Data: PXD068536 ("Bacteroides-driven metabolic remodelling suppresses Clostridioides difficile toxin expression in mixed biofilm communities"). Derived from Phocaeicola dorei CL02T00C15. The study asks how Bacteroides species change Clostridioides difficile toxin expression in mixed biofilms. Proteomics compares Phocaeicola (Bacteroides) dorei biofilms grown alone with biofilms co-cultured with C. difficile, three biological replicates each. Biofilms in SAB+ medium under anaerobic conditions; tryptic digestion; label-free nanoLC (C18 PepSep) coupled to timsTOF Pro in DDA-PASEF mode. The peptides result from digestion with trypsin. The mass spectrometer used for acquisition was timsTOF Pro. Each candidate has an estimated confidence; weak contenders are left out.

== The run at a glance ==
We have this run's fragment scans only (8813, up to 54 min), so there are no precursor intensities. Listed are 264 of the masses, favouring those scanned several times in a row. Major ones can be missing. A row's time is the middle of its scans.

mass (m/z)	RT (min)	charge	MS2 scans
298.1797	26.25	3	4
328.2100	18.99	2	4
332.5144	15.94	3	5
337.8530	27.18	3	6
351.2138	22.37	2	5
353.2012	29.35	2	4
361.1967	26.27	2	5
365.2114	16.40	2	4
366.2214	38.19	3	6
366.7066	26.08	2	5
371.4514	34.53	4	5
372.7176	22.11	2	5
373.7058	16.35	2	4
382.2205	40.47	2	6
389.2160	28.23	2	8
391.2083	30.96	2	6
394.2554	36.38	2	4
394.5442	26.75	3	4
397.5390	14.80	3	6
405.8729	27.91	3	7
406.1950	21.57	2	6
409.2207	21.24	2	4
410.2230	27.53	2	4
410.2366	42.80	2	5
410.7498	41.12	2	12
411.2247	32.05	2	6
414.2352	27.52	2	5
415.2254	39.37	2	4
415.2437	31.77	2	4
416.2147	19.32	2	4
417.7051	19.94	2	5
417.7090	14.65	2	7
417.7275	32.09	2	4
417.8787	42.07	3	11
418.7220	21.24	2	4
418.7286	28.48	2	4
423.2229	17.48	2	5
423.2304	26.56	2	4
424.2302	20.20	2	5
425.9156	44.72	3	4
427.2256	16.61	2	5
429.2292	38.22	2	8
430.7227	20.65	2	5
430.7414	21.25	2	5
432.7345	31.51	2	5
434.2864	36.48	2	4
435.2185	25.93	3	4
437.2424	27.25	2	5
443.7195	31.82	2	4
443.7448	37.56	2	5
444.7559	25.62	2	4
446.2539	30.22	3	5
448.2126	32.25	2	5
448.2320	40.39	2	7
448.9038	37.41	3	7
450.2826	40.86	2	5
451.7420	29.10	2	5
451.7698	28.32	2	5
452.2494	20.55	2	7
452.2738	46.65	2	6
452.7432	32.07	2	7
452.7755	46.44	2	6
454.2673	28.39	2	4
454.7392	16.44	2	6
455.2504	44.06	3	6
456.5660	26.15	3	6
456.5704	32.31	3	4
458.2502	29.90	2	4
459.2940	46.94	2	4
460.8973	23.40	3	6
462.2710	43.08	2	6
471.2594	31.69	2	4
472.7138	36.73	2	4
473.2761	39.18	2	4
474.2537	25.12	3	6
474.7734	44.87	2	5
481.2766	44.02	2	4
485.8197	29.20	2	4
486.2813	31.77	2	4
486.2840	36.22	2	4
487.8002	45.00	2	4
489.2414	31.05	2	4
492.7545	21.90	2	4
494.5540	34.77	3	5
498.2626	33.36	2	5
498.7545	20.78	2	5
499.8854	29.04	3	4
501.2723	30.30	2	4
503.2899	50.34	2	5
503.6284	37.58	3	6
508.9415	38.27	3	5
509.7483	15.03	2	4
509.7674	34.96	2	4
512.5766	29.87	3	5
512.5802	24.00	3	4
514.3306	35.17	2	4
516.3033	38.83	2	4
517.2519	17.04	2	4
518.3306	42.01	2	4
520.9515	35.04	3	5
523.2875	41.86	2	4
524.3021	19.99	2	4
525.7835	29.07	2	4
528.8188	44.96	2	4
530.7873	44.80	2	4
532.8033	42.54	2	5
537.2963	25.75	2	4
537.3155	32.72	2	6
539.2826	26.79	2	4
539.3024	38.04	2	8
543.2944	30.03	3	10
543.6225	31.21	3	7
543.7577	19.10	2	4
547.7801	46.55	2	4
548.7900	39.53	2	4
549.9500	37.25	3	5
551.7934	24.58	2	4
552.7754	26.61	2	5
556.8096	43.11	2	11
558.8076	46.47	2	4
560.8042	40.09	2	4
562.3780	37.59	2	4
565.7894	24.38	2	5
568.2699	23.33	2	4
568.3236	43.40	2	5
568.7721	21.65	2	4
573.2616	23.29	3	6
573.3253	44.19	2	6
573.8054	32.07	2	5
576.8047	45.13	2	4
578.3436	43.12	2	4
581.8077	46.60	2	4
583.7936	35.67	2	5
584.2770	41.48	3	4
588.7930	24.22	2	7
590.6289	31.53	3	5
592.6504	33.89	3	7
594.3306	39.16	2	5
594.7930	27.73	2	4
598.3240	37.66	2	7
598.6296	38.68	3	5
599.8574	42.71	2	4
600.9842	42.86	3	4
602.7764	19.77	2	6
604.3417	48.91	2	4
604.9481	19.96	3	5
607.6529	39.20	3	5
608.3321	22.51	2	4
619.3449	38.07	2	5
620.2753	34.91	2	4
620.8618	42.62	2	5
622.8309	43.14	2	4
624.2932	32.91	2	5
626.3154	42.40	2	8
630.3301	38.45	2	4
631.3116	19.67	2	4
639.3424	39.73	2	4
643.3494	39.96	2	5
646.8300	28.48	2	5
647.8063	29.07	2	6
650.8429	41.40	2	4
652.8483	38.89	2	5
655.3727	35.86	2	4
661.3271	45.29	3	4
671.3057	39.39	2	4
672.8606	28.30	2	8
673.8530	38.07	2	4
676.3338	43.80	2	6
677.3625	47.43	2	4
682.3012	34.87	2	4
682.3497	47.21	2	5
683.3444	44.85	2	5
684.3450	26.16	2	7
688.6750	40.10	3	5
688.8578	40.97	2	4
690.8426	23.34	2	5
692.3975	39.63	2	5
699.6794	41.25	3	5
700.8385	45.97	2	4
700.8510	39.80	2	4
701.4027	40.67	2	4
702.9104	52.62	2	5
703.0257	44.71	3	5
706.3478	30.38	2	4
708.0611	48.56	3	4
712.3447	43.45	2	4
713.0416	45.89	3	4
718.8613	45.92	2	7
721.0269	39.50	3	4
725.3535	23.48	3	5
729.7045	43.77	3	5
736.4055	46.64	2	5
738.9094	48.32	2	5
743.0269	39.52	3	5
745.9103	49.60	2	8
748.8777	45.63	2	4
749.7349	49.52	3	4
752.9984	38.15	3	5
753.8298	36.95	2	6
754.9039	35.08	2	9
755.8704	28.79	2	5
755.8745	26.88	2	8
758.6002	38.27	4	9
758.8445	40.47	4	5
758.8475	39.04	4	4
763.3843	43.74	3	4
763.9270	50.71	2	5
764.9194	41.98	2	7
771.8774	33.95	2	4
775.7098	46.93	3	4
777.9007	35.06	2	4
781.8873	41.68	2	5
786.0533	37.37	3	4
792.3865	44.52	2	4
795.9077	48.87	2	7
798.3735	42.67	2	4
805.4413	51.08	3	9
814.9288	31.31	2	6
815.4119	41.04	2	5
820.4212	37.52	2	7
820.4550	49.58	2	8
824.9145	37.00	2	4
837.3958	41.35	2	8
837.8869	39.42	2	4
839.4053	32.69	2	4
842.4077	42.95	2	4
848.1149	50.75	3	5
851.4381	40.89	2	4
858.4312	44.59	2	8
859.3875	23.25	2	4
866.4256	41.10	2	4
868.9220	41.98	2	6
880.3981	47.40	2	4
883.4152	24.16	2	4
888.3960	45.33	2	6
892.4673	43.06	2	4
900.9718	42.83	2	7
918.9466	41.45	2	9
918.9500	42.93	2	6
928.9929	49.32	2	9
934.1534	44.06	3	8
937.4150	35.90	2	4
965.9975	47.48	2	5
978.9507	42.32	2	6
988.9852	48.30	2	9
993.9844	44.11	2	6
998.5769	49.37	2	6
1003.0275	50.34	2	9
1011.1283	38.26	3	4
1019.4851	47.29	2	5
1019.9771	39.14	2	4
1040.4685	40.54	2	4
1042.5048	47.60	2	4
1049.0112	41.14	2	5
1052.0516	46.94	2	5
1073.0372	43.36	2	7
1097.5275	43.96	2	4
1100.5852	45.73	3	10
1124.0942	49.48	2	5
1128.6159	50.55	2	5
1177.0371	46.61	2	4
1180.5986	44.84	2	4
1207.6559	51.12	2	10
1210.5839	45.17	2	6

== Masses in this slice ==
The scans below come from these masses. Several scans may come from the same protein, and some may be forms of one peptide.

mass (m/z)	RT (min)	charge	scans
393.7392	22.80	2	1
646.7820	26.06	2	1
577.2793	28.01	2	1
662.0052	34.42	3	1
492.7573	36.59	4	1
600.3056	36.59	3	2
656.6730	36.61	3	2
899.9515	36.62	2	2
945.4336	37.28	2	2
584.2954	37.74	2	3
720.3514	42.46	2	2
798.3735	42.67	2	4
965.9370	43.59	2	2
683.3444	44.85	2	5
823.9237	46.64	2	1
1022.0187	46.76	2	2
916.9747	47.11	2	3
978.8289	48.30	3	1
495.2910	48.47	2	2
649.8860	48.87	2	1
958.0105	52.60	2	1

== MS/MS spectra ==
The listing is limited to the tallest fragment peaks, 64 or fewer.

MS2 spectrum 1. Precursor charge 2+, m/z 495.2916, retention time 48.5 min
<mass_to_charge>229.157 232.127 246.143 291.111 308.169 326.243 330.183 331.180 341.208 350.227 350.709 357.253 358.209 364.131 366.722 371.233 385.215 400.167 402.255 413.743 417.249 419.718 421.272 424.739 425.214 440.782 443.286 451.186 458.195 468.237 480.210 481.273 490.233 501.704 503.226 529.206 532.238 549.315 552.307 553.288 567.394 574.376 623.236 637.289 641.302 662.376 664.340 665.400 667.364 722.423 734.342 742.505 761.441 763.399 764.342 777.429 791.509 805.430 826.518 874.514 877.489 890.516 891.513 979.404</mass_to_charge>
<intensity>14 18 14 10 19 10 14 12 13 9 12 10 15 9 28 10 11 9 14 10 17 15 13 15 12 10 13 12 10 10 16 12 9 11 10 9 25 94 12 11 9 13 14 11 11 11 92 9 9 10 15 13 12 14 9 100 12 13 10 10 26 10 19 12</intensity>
Labelled peaks: y4 at 549.315 | y5 +D at 664.340 | y6 +I at 777.429 | y7 +L at 890.516 | b3 +VLI at 326.243 | y3-NH3 at 385.215 | DFLN internal at 490.233
Rank 1: VLIDFLNR (high, 95%)

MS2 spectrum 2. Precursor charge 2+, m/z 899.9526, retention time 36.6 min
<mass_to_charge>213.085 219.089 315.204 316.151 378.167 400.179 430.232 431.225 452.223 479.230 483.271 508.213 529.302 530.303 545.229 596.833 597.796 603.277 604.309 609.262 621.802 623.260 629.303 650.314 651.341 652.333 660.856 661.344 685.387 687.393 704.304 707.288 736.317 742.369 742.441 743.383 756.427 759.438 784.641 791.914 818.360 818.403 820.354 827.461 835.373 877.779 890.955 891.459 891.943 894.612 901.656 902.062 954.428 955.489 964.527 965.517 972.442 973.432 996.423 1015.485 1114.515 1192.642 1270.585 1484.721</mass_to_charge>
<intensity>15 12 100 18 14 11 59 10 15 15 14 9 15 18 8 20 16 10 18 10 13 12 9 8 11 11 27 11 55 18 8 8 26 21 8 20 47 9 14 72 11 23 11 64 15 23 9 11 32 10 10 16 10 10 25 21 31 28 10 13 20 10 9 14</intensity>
Labelled peaks: y3 +PAK at 315.204 | y4 +D at 430.232 | y5 +V at 529.302 | y7 +GV at 685.387 | y8 +A at 756.427 | y9 +A at 827.461 | y10 +H at 964.527 | y13^2 +ENL at 660.856 | y14^2 +Y at 742.369 | y15^2 +V at 791.914 | b3 +TDV at 316.151 | b7 at 835.373 | b8 +H at 972.442 | b10 +AA at 1114.515 | b12 +GV at 1270.585 | b14 +VD at 1484.721 | y11-H2O^2 at 530.303 | y13-NH3^2 at 652.333 | b7-NH3 at 818.360 | b8-H2O at 954.428 | parent-H2O^2 at 890.955 | DP internal at 213.085 | DVY internal at 378.167 | parent-H2O^2+i at 891.459
Rank 1: TDVYENLHAAGVVDPAK (very high, 99%)

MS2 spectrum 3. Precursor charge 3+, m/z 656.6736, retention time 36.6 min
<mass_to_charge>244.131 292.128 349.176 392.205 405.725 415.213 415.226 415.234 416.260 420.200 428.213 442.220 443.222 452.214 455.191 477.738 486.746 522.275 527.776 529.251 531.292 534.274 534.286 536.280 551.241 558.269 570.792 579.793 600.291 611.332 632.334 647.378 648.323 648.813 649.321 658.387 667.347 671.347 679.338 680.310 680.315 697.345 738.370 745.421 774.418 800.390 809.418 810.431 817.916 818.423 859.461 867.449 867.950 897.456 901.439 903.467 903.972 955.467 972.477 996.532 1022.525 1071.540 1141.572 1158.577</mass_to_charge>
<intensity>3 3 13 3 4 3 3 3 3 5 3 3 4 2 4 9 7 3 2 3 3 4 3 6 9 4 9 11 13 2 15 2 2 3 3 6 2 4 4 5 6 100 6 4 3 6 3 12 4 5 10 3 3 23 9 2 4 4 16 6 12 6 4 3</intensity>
Labelled peaks: y3 +HMK at 415.213 | y4 +N at 529.251 | y5 +A at 600.291 | y6 +P at 697.345 | y6^2 at 349.176 | y7 +L at 810.431 | y7^2 at 405.725 | y8 +S at 897.456 | y9 +V at 996.532 | y10^2 +A at 534.286 | y12^2 +ET at 649.321 | y14^2 +HL at 774.418 | y15^2 +S at 817.916 | y16^2 +V at 867.449 | b5 at 558.269 | b6 +L at 671.347 | b7 +E at 800.390 | b8 +T at 901.439 | b9 +A at 972.477 | b9^2 at 486.746 | b10 +V at 1071.540 | b10^2 at 536.280 | b11 +S at 1158.577 | b11^2 at 579.793 | y6-NH3 at 680.315 | y15-NH3^2 at 809.418 | b8-H2O^2 at 442.220 | b9-H2O^2 at 477.738 | b11-H2O^2 at 570.792 | PANH internal at 420.200 | PANHM internal at 551.241 | y15^2+i at 818.423 | y16^2+i at 867.950
Rank 1: YAVSHLETAVSLPANHMK (very high, 99%)
Further peaks fit a co-eluting peptide: YQYNITDQIR/2 at m/z 657.33, with b2 at 292.128 | y3 at 416.260 | b3 at 455.191 | y5 at 632.334 | y6 at 745.421 | y7 at 859.461 | y8 at 1022.525

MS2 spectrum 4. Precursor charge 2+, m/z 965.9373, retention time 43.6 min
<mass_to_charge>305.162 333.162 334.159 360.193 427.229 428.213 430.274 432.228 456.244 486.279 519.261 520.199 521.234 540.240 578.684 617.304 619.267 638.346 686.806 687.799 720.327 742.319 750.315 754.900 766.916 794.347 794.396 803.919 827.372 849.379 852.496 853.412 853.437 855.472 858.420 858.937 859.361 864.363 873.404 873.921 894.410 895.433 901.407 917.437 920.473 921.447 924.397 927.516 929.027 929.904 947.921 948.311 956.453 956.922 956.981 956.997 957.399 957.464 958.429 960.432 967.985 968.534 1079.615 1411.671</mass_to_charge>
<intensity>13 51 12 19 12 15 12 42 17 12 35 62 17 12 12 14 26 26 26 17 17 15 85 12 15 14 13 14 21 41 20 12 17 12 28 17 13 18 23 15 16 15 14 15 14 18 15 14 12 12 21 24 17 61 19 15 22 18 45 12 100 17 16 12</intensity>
Labelled peaks: y4 at 520.199 | y5 +V at 619.267 | y6 +M at 750.315 | y7 +V at 849.379 | y15^2 at 873.404 | b3 +NAF at 333.162 | b4 +V at 432.228 | b5 +S at 519.261 | b7 +SN at 720.327 | b13 at 1411.671 | a3 at 305.162 | parent-H2O^2 at 956.922
Rank 1: NAFVSSNTNFVMVDDDR (very high, 99%)

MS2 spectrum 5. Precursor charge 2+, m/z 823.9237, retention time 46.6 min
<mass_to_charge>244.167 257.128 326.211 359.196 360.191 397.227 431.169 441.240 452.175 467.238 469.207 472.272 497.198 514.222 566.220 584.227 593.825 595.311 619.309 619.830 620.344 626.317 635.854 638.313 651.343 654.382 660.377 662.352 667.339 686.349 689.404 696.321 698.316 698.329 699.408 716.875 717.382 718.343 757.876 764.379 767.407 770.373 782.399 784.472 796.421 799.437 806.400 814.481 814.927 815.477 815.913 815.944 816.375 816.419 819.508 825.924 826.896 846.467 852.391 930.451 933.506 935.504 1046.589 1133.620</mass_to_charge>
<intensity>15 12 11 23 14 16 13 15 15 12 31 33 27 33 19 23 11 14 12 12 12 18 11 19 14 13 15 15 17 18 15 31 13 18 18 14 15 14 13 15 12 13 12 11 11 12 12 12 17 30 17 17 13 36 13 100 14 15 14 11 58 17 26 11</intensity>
Labelled peaks: y2 +PK at 244.167 | y3 +D at 359.196 | y4 +I at 472.272 | y6 +NI at 699.408 | y7 +F at 846.467 | y8 +S at 933.506 | y9 +I at 1046.589 | y10 +S at 1133.620 | y13^2 +NNA at 716.875 | b5 at 514.222 | y11-H2O^2 at 593.825 | y12-NH3^2 at 651.343 | b5-NH3 at 497.198 | b6-NH3 at 584.227 | b7-H2O at 696.321 | parent-H2O^2 at 814.927 | y13^2+i at 717.382
Rank 1: VDNNASISFNIIDPK (very high, 99%)

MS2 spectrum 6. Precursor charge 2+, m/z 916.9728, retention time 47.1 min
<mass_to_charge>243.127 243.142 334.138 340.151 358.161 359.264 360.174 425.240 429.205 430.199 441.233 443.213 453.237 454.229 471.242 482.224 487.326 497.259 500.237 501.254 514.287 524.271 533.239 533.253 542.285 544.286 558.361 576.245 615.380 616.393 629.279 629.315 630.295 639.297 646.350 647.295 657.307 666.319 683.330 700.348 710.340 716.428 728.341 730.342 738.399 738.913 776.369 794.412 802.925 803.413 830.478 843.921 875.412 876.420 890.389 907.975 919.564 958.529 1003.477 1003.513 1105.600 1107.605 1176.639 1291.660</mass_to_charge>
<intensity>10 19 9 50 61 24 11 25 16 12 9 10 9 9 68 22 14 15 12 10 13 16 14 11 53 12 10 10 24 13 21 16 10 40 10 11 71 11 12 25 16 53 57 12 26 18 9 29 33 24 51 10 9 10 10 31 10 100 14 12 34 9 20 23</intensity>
Labelled peaks: y3 +LVK at 359.264 | y4 +Q at 487.326 | y5 +A at 558.361 | y6 +G at 615.380 | y7 +T at 716.428 | y8 +N at 830.478 | y9 +Q at 958.529 | y10 +F at 1105.600 | y11 +A at 1176.639 | y12 +D at 1291.660 | y14^2 +LA at 738.399 | y15^2 +E at 802.925 | b3 +EVE at 358.161 | b4 +L at 471.242 | b5 +A at 542.285 | b6 +D at 657.307 | b7 +A at 728.341 | b8 +F at 875.412 | b9 +Q at 1003.477 | y15-NH3^2 at 794.412 | b3-H2O at 340.151 | b4-H2O at 453.237 | b5-H2O at 524.271 | b6-H2O at 639.297 | b7-H2O at 710.340 | a5 at 514.287 | a6 at 629.315 | a7 at 700.348 | parent-H2O^2 at 907.975 | DAF internal at 334.138
Rank 1: EVELADAFQNTGAQLVK (very high, 99%)

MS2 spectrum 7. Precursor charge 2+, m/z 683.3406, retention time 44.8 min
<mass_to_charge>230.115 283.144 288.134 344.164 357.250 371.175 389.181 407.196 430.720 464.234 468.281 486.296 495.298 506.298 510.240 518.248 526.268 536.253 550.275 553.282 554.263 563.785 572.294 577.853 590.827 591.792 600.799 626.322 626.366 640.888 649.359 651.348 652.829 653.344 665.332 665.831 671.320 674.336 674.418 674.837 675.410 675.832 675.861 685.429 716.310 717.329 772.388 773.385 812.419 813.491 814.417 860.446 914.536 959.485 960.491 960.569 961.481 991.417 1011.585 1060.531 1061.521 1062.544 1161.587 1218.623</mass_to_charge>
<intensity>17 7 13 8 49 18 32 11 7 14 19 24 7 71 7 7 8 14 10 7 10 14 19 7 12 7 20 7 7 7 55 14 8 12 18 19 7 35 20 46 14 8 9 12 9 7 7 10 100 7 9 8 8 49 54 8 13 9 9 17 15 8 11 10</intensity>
Labelled peaks: y3 +PIK at 357.250 | y4 +E at 486.296 | y5 +Y at 649.359 | y6 +Y at 812.419 | y7 +F at 959.485 | y8 +T at 1060.531 | y9 +T at 1161.587 | y10 +G at 1218.623 | b4 at 407.196 | b5 +F at 554.263 | b6 +Y at 717.329 | y4-H2O at 468.281 | y9-H2O^2 at 572.294 | y10-H2O^2 at 600.799 | b3-H2O at 288.134 | b4-H2O at 389.181 | b5-H2O at 536.253 | b8-H2O at 991.417 | a5 at 526.268 | parent-H2O^2 at 674.336 | parent-NH3^2 at 674.837 | y7+i at 960.491
Rank 1: FGTTFYYEPIK (very high, 99%)

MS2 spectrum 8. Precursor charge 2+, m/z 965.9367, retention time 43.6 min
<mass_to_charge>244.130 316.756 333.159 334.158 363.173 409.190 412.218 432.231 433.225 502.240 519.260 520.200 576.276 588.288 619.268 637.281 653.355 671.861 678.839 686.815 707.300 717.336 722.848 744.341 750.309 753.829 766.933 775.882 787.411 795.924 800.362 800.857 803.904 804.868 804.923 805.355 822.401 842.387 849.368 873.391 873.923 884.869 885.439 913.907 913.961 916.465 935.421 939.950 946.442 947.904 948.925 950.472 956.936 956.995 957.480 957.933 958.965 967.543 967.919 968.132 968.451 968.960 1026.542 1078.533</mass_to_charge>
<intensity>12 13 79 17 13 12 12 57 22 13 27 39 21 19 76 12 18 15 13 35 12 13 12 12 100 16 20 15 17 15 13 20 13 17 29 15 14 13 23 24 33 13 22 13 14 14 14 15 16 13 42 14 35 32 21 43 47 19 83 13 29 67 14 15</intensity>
The same precursor as scan 4 and at about the same time. The peaks in common include that scan's b3, b4, b5, y4, y5, y6, y7 and y15^2.
Labelled peaks: y4 at 520.200 | y5 +V at 619.268 | y6 +M at 750.309 | y7 +V at 849.368 | y15^2 at 873.391 | b3 +NAF at 333.159 | b4 +V at 432.231 | b5 +S at 519.260 | b9 at 935.421 | b6-H2O at 588.288 | parent-H2O^2 at 956.936
Rank 1: NAFVSSNTNFVMVDDDR (very high, 99%)

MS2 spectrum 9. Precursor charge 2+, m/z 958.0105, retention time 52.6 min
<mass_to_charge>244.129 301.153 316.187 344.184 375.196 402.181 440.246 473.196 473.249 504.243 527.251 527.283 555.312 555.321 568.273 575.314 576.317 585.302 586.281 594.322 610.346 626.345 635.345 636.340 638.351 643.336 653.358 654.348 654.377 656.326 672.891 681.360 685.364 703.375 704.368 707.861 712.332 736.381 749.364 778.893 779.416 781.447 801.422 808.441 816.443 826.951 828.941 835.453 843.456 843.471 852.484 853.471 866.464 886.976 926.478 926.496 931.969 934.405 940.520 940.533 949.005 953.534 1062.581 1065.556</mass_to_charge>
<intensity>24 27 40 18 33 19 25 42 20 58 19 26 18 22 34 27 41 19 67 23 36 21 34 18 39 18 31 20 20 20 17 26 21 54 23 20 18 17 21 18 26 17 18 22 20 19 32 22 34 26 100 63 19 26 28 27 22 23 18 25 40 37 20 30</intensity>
Labelled peaks: y3 +EAR at 375.196 | y5 +SL at 575.314 | y6 +Q at 703.375 | y7 +L at 816.443 | y16^2 at 843.456 | y17^2 +S at 886.976 | b4 at 301.153 | b6 +N(deam)G at 473.196 | b7 +I at 586.281 | y6-H2O at 685.364 | b7-H2O at 568.273 | parent-H2O^2 at 949.005
Rank 1: AASAN(deam)GITGEILLQSLEAR (very high, 98%)

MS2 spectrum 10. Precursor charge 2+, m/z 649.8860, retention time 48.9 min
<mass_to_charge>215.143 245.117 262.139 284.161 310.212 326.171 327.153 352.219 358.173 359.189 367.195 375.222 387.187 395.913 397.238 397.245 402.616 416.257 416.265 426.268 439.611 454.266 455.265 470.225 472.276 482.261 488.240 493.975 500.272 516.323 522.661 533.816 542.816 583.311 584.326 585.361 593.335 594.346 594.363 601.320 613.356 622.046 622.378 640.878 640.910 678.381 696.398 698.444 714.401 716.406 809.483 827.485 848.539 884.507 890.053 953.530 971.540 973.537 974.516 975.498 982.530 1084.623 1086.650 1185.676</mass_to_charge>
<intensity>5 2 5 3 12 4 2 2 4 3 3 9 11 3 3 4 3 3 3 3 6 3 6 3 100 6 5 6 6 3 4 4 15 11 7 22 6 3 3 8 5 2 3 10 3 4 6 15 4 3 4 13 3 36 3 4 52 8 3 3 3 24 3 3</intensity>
Labelled peaks: y2 +DK at 262.139 | y3 +L at 375.222 | y5 +LP at 585.361 | y6 +L at 698.444 | y8 +GE at 884.507 | y9 +S at 971.540 | y10 +L at 1084.623 | y10^2 at 542.816 | y11 +T at 1185.676 | y11^2 at 593.335 | b5 at 472.276 | b6 +E at 601.320 | b7 +L at 714.401 | b8 +L at 827.485 | y9-H2O at 953.530 | y10-H2O^2 at 533.816 | b3-H2O at 310.212 | b4-H2O at 397.245 | b5-H2O at 454.266 | b6-H2O at 583.311 | b7-H2O at 696.398 | b8-H2O at 809.483 | parent-H2O^2 at 640.878 | PLD internal at 326.171 | TLSG internal at 359.189 | LSGE internal at 387.187
Rank 1: LTLSGELLPLDK (low, 50%); LTLSGEILPLDK (low, 50%)
Mass alone cannot separate the I and L versions.

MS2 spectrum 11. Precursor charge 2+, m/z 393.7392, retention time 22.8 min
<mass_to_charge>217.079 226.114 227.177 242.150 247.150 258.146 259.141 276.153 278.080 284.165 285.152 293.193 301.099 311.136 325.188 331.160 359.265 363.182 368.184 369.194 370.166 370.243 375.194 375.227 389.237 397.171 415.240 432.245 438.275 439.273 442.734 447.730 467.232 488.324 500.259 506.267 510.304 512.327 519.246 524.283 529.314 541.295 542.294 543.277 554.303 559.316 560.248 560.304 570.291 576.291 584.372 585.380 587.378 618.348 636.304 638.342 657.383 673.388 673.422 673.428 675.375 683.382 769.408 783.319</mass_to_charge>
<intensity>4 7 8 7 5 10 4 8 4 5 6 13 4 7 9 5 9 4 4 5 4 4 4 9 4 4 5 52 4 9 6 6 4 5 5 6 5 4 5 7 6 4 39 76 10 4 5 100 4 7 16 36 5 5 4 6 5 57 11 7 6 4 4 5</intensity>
Labelled peaks: no ion series assigned
Rank 1: not identified

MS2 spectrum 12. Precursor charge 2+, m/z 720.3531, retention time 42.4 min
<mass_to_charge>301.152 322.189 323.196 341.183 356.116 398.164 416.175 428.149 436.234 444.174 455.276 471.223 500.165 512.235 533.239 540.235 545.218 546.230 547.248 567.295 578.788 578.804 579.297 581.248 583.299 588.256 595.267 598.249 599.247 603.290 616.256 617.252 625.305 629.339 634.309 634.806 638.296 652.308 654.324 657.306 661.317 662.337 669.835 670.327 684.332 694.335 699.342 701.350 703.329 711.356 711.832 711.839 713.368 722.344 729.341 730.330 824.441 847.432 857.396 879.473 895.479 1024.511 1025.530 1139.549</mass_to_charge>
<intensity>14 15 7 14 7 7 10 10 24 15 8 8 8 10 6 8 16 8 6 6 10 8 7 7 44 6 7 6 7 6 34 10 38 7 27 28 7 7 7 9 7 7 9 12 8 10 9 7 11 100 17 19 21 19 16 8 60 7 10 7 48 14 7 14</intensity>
Labelled peaks: y2 +FR at 322.189 | y3 +N at 436.234 | y4 +F at 583.299 | y5 +Q at 711.356 | y6 +I at 824.441 | y7 +A at 895.479 | y8 +E at 1024.511 | y9 +D at 1139.549 | y10^2 +Q at 634.309 | y11^2 +A at 669.835 | b3 +TAQ at 301.152 | b4 +D at 416.175 | b5 +E at 545.218 | b6 +A at 616.256 | b7 +I at 729.341 | b8 +Q at 857.396 | y5-NH3 at 694.335 | y10-H2O^2 at 625.305 | y11-NH3^2 at 661.317 | b4-H2O at 398.164 | b6-H2O at 598.249 | a7 at 701.350 | parent-NH3^2 at 711.839 | AQDE internal at 444.174 | y10^2+i at 634.806
Rank 1: TAQDEAIQFNFR (very high, 99%)

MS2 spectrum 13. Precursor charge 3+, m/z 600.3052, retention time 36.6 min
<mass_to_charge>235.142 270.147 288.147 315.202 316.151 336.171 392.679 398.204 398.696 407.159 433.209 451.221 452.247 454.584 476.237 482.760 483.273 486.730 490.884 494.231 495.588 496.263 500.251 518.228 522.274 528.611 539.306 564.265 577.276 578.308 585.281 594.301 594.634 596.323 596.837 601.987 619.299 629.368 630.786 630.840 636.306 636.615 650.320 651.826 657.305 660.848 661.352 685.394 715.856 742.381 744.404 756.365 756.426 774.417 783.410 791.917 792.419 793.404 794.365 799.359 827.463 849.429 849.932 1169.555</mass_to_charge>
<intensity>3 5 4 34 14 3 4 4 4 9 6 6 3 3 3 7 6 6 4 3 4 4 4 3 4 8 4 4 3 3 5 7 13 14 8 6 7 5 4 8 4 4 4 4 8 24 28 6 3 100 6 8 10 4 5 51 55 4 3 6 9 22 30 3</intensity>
Same neutral mass as scan 2, in a different charge state and at about the same time. Recurring here: that scan's b3, y3, y7, y8, y9, y13^2, y14^2 and y15^2.
Labelled peaks: y3 +PAK at 315.202 | y7 at 685.394 | y8 +A at 756.426 | y9 +A at 827.463 | y10^2 +H at 482.760 | y11^2 +L at 539.306 | y12^2 +N at 596.323 | y13^2 +E at 660.848 | y14^2 +Y at 742.381 | y15^2 +V at 791.917 | y16^2 +D at 849.429 | b3 +TDV at 316.151 | b8^2 at 486.730 | y15-NH3^2 at 783.410 | parent-H2O^3 at 594.301 | parent-NH3^3 at 594.634 | YEN internal at 407.159 | y13^2+i at 661.352 | y15^2+i at 792.419 | y16^2+i at 849.932
Rank 1: TDVYENLHAAGVVDPAK (very high, 99%)

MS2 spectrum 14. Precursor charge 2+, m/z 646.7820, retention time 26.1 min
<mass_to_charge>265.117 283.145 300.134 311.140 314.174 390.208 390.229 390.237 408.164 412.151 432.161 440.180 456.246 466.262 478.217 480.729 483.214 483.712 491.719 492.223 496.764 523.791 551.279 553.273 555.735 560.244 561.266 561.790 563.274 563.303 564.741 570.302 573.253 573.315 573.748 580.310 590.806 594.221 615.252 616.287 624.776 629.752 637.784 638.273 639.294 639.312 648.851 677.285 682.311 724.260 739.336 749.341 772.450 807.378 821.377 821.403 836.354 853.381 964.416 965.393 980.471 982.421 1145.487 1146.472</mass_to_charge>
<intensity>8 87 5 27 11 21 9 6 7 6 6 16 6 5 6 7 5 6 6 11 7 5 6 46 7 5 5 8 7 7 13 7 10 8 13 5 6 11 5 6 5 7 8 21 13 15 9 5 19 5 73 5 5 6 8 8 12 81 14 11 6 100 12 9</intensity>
Labelled peaks: y3 +TNR at 390.208 | y4 +Y at 553.273 | y5 +E at 682.311 | y6 +G at 739.336 | y7 +N at 853.381 | y8 +E at 982.421 | y8^2 at 491.719 | y9 +Y at 1145.487 | y9^2 at 573.253 | b2 +FY at 311.140 | b3 +E at 440.180 | y7-NH3 at 836.354 | y8-H2O at 964.416 | y8-NH3 at 965.393 | y9-NH3^2 at 564.741 | b5-NH3 at 594.221 | a2 at 283.145 | parent-H2O^2 at 637.784 | parent-NH3^2 at 638.273 | YT internal at 265.117
Rank 1: FYENGEYTNR (very high, 99%)

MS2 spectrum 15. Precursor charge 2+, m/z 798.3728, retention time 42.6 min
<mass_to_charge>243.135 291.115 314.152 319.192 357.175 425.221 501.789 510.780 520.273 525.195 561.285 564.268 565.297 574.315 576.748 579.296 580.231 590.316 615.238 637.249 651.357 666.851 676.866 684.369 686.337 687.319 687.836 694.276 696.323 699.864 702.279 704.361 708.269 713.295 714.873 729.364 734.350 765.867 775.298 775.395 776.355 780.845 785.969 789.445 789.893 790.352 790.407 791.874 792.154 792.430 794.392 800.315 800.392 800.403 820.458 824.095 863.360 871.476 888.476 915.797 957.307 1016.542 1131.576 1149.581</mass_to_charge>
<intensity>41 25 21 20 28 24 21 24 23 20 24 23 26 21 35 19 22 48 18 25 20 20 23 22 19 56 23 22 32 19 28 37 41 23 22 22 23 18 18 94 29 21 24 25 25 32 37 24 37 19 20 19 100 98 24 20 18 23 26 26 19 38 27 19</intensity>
Labelled peaks: no ion series assigned
Rank 1: no peptide assigned

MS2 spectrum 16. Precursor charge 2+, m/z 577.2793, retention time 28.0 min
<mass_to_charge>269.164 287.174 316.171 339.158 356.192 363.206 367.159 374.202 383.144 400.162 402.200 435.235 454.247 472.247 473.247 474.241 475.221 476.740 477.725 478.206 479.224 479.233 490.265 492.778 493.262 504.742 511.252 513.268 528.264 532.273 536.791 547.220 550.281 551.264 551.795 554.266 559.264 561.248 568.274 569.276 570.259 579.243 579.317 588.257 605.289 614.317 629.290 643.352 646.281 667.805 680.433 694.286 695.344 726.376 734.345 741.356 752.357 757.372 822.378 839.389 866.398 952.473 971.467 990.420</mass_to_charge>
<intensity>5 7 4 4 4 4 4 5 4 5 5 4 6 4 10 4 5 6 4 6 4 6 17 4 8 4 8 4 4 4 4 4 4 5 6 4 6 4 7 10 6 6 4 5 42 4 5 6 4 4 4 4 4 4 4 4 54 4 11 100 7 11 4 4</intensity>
Labelled peaks: y4 at 490.265 | y5 +D at 605.289 | y6 +F at 752.357 | y7 +S at 839.389 | y8 +L at 952.473 | y8^2 at 476.740 | b5 at 402.200 | y4-H2O at 472.247 | y5-NH3 at 588.257 | y6-H2O at 734.345 | y9-H2O^2 at 511.252 | b7-H2O at 646.281 | b10-NH3 at 990.420 | a5 at 374.202 | parent-H2O^2 at 568.274
Rank 1: GGSLSFDQTNK (very high, 99%)

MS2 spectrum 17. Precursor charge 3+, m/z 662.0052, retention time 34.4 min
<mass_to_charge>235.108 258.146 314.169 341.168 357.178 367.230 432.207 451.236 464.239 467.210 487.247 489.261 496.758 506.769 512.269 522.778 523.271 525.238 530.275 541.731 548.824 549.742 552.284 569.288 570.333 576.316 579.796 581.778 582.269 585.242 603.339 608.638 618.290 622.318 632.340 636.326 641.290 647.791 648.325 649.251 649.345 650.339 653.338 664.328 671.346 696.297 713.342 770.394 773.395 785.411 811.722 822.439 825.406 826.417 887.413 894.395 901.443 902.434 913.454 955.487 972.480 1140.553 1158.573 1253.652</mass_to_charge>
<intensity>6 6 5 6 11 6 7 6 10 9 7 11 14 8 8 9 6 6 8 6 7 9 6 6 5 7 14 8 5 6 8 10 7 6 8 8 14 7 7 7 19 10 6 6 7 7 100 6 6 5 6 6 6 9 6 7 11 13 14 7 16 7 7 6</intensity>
Relative to scan 3, this peptide measures about 15.99 Da heavier. Recurring here: scan 3's b6, b8, b9, b11 and b11^2. Moved by the same mass, divided by the ion's charge: scan 3's y6 to 713.342, y6^2 to 357.178, y7 to 826.417, y8 to 913.454.
Labelled peaks: y6 at 713.342 | y6^2 at 357.178 | y7 +L at 826.417 | y8 +S at 913.454 | y9^2 +V at 506.769 | b2 +YA at 235.108 | b6 at 671.346 | b8 +ET at 901.443 | b9 +A at 972.480 | b11 +VS at 1158.573 | b11^2 at 579.796 | b12^2 +L at 636.326 | y6-CH4SO at 649.345 | y12-H2O^2 at 648.325 | y14-H2O^2 at 773.395 | b6-H2O at 653.338 | b11-H2O at 1140.553 | b12-H2O at 1253.652 | AVS internal at 258.146
Rank 1: YAVSHLETAVSLPANHM(ox)K (high, 90%)

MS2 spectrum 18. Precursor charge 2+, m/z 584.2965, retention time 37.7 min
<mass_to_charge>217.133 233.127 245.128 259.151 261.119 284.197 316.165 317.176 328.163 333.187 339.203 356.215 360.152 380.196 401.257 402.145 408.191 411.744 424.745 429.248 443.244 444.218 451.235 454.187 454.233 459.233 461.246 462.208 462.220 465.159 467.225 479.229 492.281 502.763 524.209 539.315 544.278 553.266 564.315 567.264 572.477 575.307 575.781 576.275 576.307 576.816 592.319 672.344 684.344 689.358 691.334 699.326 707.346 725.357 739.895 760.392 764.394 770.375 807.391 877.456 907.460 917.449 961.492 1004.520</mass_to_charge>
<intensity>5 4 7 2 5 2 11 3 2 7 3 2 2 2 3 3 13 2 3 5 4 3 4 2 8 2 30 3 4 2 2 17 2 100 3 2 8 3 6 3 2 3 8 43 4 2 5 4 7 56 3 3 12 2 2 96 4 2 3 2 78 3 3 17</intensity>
Labelled peaks: y3 +GTR at 333.187 | y4 +Q at 461.246 | y5 +D at 576.275 | y6 +I at 689.358 | y7 +A at 760.392 | y8 +F at 907.460 | y8^2 at 454.233 | y9 +P at 1004.520 | y9^2 at 502.763 | b2 +YP at 261.119 | b3 +F at 408.191 | b4 +A at 479.229 | b5 +I at 592.319 | b6 +D at 707.346 | y3-NH3 at 316.165 | y4-H2O at 443.244 | y4-NH3 at 444.218 | y6-NH3 at 672.344 | a2 at 233.127 | a3 at 380.196 | a4 at 451.235 | a5 at 564.315 | parent-NH3^2 at 575.781 | PF-CO internal at 217.133 | PF internal at 245.128 | PFAI internal at 429.248 | PFAID internal at 544.278
Rank 1: YPFAIDQGTR (very high, 99%)

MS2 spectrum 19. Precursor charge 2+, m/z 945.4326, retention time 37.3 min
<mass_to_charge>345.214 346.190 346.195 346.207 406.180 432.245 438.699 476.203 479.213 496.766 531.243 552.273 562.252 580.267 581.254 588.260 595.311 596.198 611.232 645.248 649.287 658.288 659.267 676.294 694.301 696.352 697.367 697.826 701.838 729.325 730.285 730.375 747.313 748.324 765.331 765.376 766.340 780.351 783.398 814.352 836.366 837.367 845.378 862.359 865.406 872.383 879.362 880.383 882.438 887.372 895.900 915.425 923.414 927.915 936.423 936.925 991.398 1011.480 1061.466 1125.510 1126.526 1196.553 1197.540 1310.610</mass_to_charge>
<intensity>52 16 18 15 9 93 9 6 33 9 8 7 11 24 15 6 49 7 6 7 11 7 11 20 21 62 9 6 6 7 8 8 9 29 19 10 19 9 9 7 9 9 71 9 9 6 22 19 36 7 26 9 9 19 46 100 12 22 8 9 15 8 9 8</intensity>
Labelled peaks: y3 +PTK at 345.214 | y4 +S at 432.245 | y5 +Y at 595.311 | y6 +T at 696.352 | y7 +W at 882.438 | y8 +E at 1011.480 | y9 +N at 1125.510 | y10 +A at 1196.553 | y11 +N at 1310.610 | y14^2 +YDT at 845.378 | y15^2 +T at 895.900 | b4 at 479.213 | b5 +T at 580.267 | b6 +N at 694.301 | b7 +A at 765.331 | y7-NH3 at 865.406 | y12-NH3^2 at 697.826 | y14-H2O^2 at 836.366 | y15-NH3^2 at 887.372 | b5-H2O at 562.252 | b6-H2O at 676.294 | b7-NH3 at 748.324 | b8-NH3 at 862.359 | b9-NH3 at 991.398 | parent-H2O^2 at 936.423 | parent-NH3^2 at 936.925
Rank 1: VTYDTNANEWTYSPTK (very high, 99%)

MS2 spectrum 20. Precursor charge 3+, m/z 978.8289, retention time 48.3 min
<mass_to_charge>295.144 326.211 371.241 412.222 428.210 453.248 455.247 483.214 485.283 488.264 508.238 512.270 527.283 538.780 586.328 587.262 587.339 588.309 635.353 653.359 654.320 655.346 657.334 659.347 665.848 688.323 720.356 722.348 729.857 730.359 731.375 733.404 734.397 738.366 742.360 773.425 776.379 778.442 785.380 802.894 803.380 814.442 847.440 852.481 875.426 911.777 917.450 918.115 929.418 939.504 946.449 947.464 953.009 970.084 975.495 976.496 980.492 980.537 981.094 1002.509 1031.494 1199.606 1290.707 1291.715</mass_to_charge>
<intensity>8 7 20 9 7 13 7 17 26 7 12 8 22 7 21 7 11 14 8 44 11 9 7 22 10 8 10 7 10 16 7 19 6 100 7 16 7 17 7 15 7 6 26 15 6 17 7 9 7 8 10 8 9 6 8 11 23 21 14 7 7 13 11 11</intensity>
Labelled peaks: y3 +PVR at 371.241 | y4 +N at 485.283 | y5 +T at 586.328 | y6 +F at 733.404 | y7 +N at 847.440 | y8 +Q at 975.495 | y8^2 at 488.264 | y9^2 +T at 538.780 | y12^2 +SGS at 654.320 | y14^2 +PA at 738.366 | y15^2 +E at 802.894 | y20^2 at 1031.494 | y26^3 at 917.450 | b6 at 659.347 | b9 +LTE at 1002.509 | y14-NH3^2 at 729.857 | b12-H2O at 1199.606 | TNPV internal at 412.222 | y14-NH3^2+i at 730.359
Rank 1: LAPTFELTEGASIEPASGSTQNFTNPVR (high, 90%)

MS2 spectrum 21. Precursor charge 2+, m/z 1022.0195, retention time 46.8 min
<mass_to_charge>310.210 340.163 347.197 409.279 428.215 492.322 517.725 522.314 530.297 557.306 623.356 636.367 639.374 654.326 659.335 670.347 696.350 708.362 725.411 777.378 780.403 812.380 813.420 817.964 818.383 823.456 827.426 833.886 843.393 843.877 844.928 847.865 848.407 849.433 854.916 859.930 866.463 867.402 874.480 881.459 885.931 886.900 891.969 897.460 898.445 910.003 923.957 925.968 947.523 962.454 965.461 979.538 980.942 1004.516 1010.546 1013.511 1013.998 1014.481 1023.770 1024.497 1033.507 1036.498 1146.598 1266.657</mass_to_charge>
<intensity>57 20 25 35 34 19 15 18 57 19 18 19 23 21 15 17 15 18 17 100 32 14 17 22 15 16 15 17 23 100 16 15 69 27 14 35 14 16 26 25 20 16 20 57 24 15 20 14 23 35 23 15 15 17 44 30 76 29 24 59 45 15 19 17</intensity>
Labelled peaks: no ion series assigned
Rank 1: no reliable match

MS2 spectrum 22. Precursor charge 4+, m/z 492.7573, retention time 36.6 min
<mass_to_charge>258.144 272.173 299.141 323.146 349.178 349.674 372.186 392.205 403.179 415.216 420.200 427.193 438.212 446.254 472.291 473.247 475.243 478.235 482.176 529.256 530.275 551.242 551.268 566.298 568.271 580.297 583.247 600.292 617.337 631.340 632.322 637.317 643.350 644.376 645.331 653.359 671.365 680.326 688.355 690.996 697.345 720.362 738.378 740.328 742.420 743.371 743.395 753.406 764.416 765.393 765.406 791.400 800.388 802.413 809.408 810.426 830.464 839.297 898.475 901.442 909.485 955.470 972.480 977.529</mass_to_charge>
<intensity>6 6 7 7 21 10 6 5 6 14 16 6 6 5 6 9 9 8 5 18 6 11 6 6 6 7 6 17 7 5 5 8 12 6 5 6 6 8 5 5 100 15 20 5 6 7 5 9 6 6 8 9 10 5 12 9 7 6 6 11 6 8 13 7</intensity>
Same neutral mass as scan 3, at another charge and at about the same time. Shared peaks include that scan's b8, b9, y3, y4, y5, y6, y6^2 and y7.
Labelled peaks: y3 +HMK at 415.216 | y4 +N at 529.256 | y5 +A at 600.292 | y6 +P at 697.345 | y6^2 at 349.178 | y7 +L at 810.426 | b7 at 800.388 | b8 +T at 901.442 | b9 +A at 972.480 | y6-NH3 at 680.326 | y14-H2O^2 at 765.393 | y15-NH3^2 at 809.408 | AVS internal at 258.144 | ANH internal at 323.146 | PANH internal at 420.200 | PANHM internal at 551.242
Rank 1: YAVSHLETAVSLPANHMK (high, 90%)

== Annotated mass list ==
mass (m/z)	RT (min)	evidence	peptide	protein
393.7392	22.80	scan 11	unknown	-
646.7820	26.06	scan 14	FYENGEYTNR	PCMD domain-containing protein (A0AAE4LX53)
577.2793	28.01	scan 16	GGSLSFDQTNK	Uncharacterized protein (A0AA37P130)
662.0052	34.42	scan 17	YAVSHLETAVSLPANHM(ox)K	Uncharacterized protein (A0AA37P130)
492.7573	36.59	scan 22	YAVSHLETAVSLPANHMK	Uncharacterized protein (A0AA37P130)
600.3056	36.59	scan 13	TDVYENLHAAGVVDPAK	groL
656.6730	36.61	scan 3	YAVSHLETAVSLPANHMK	Uncharacterized protein (A0AA37P130)
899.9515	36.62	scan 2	TDVYENLHAAGVVDPAK	groL
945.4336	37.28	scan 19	VTYDTNANEWTYSPTK	Uncharacterized protein (A0AA37P130)
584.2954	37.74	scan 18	YPFAIDQGTR	DUF6242 domain-containing protein (A0A4Q5HVW2)
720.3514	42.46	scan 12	TAQDEAIQFNFR	Uncharacterized protein (A0AA37P130)
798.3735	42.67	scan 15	unknown	-
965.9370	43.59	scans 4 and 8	NAFVSSNTNFVMVDDDR	DUF4251 domain-containing protein (A0A076J704)
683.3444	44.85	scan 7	FGTTFYYEPIK	PCMD domain-containing protein (A0AAE4LX53)
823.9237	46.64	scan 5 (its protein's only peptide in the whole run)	VDNNASISFNIIDPK	Uncharacterized protein (A0A076IMU6) (rests on one peptide)
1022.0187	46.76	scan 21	unknown	-
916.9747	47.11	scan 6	EVELADAFQNTGAQLVK	groL
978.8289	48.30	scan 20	LAPTFELTEGASIEPASGSTQNFTNPVR	PCMD domain-containing protein (A0AAE4LX53)
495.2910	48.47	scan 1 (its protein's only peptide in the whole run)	VLIDFLNR	DUF5458 family protein (A0AAE4LY23) (rests on one peptide)
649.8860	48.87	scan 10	LTLSGELLPLDK (I or L uncertain)	DUF4251 domain-containing protein (A0A076J704)
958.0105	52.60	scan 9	AASAN(deam)GITGEILLQSLEAR	rpsD

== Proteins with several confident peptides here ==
- Scans 2, 6 and 13: 2 peptides of Chaperonin GroEL (groL, A0A076J079). These scans cover residues 58-74 and 482-498 of its 545 residues.
- Scans 3, 12, 16, 17, 19 and 22: 4 peptides of Uncharacterized protein (CE91St7_10100, A0AA37P130). These scans cover residues 95-110, 177-188, 226-236 and 362-379 of its 415 residues.
- Scans 4, 8 and 10: 2 peptides of DUF4251 domain-containing protein (CE91St7_29050, A0A076J704). These scans cover residues 71-87 and 165-176 of its 185 residues.
- Scans 7, 14 and 20: 3 peptides of PCMD domain-containing protein (RVH45_19965, A0AAE4LX53). These scans cover residues 75-102, 238-248 and 267-276 of its 388 residues.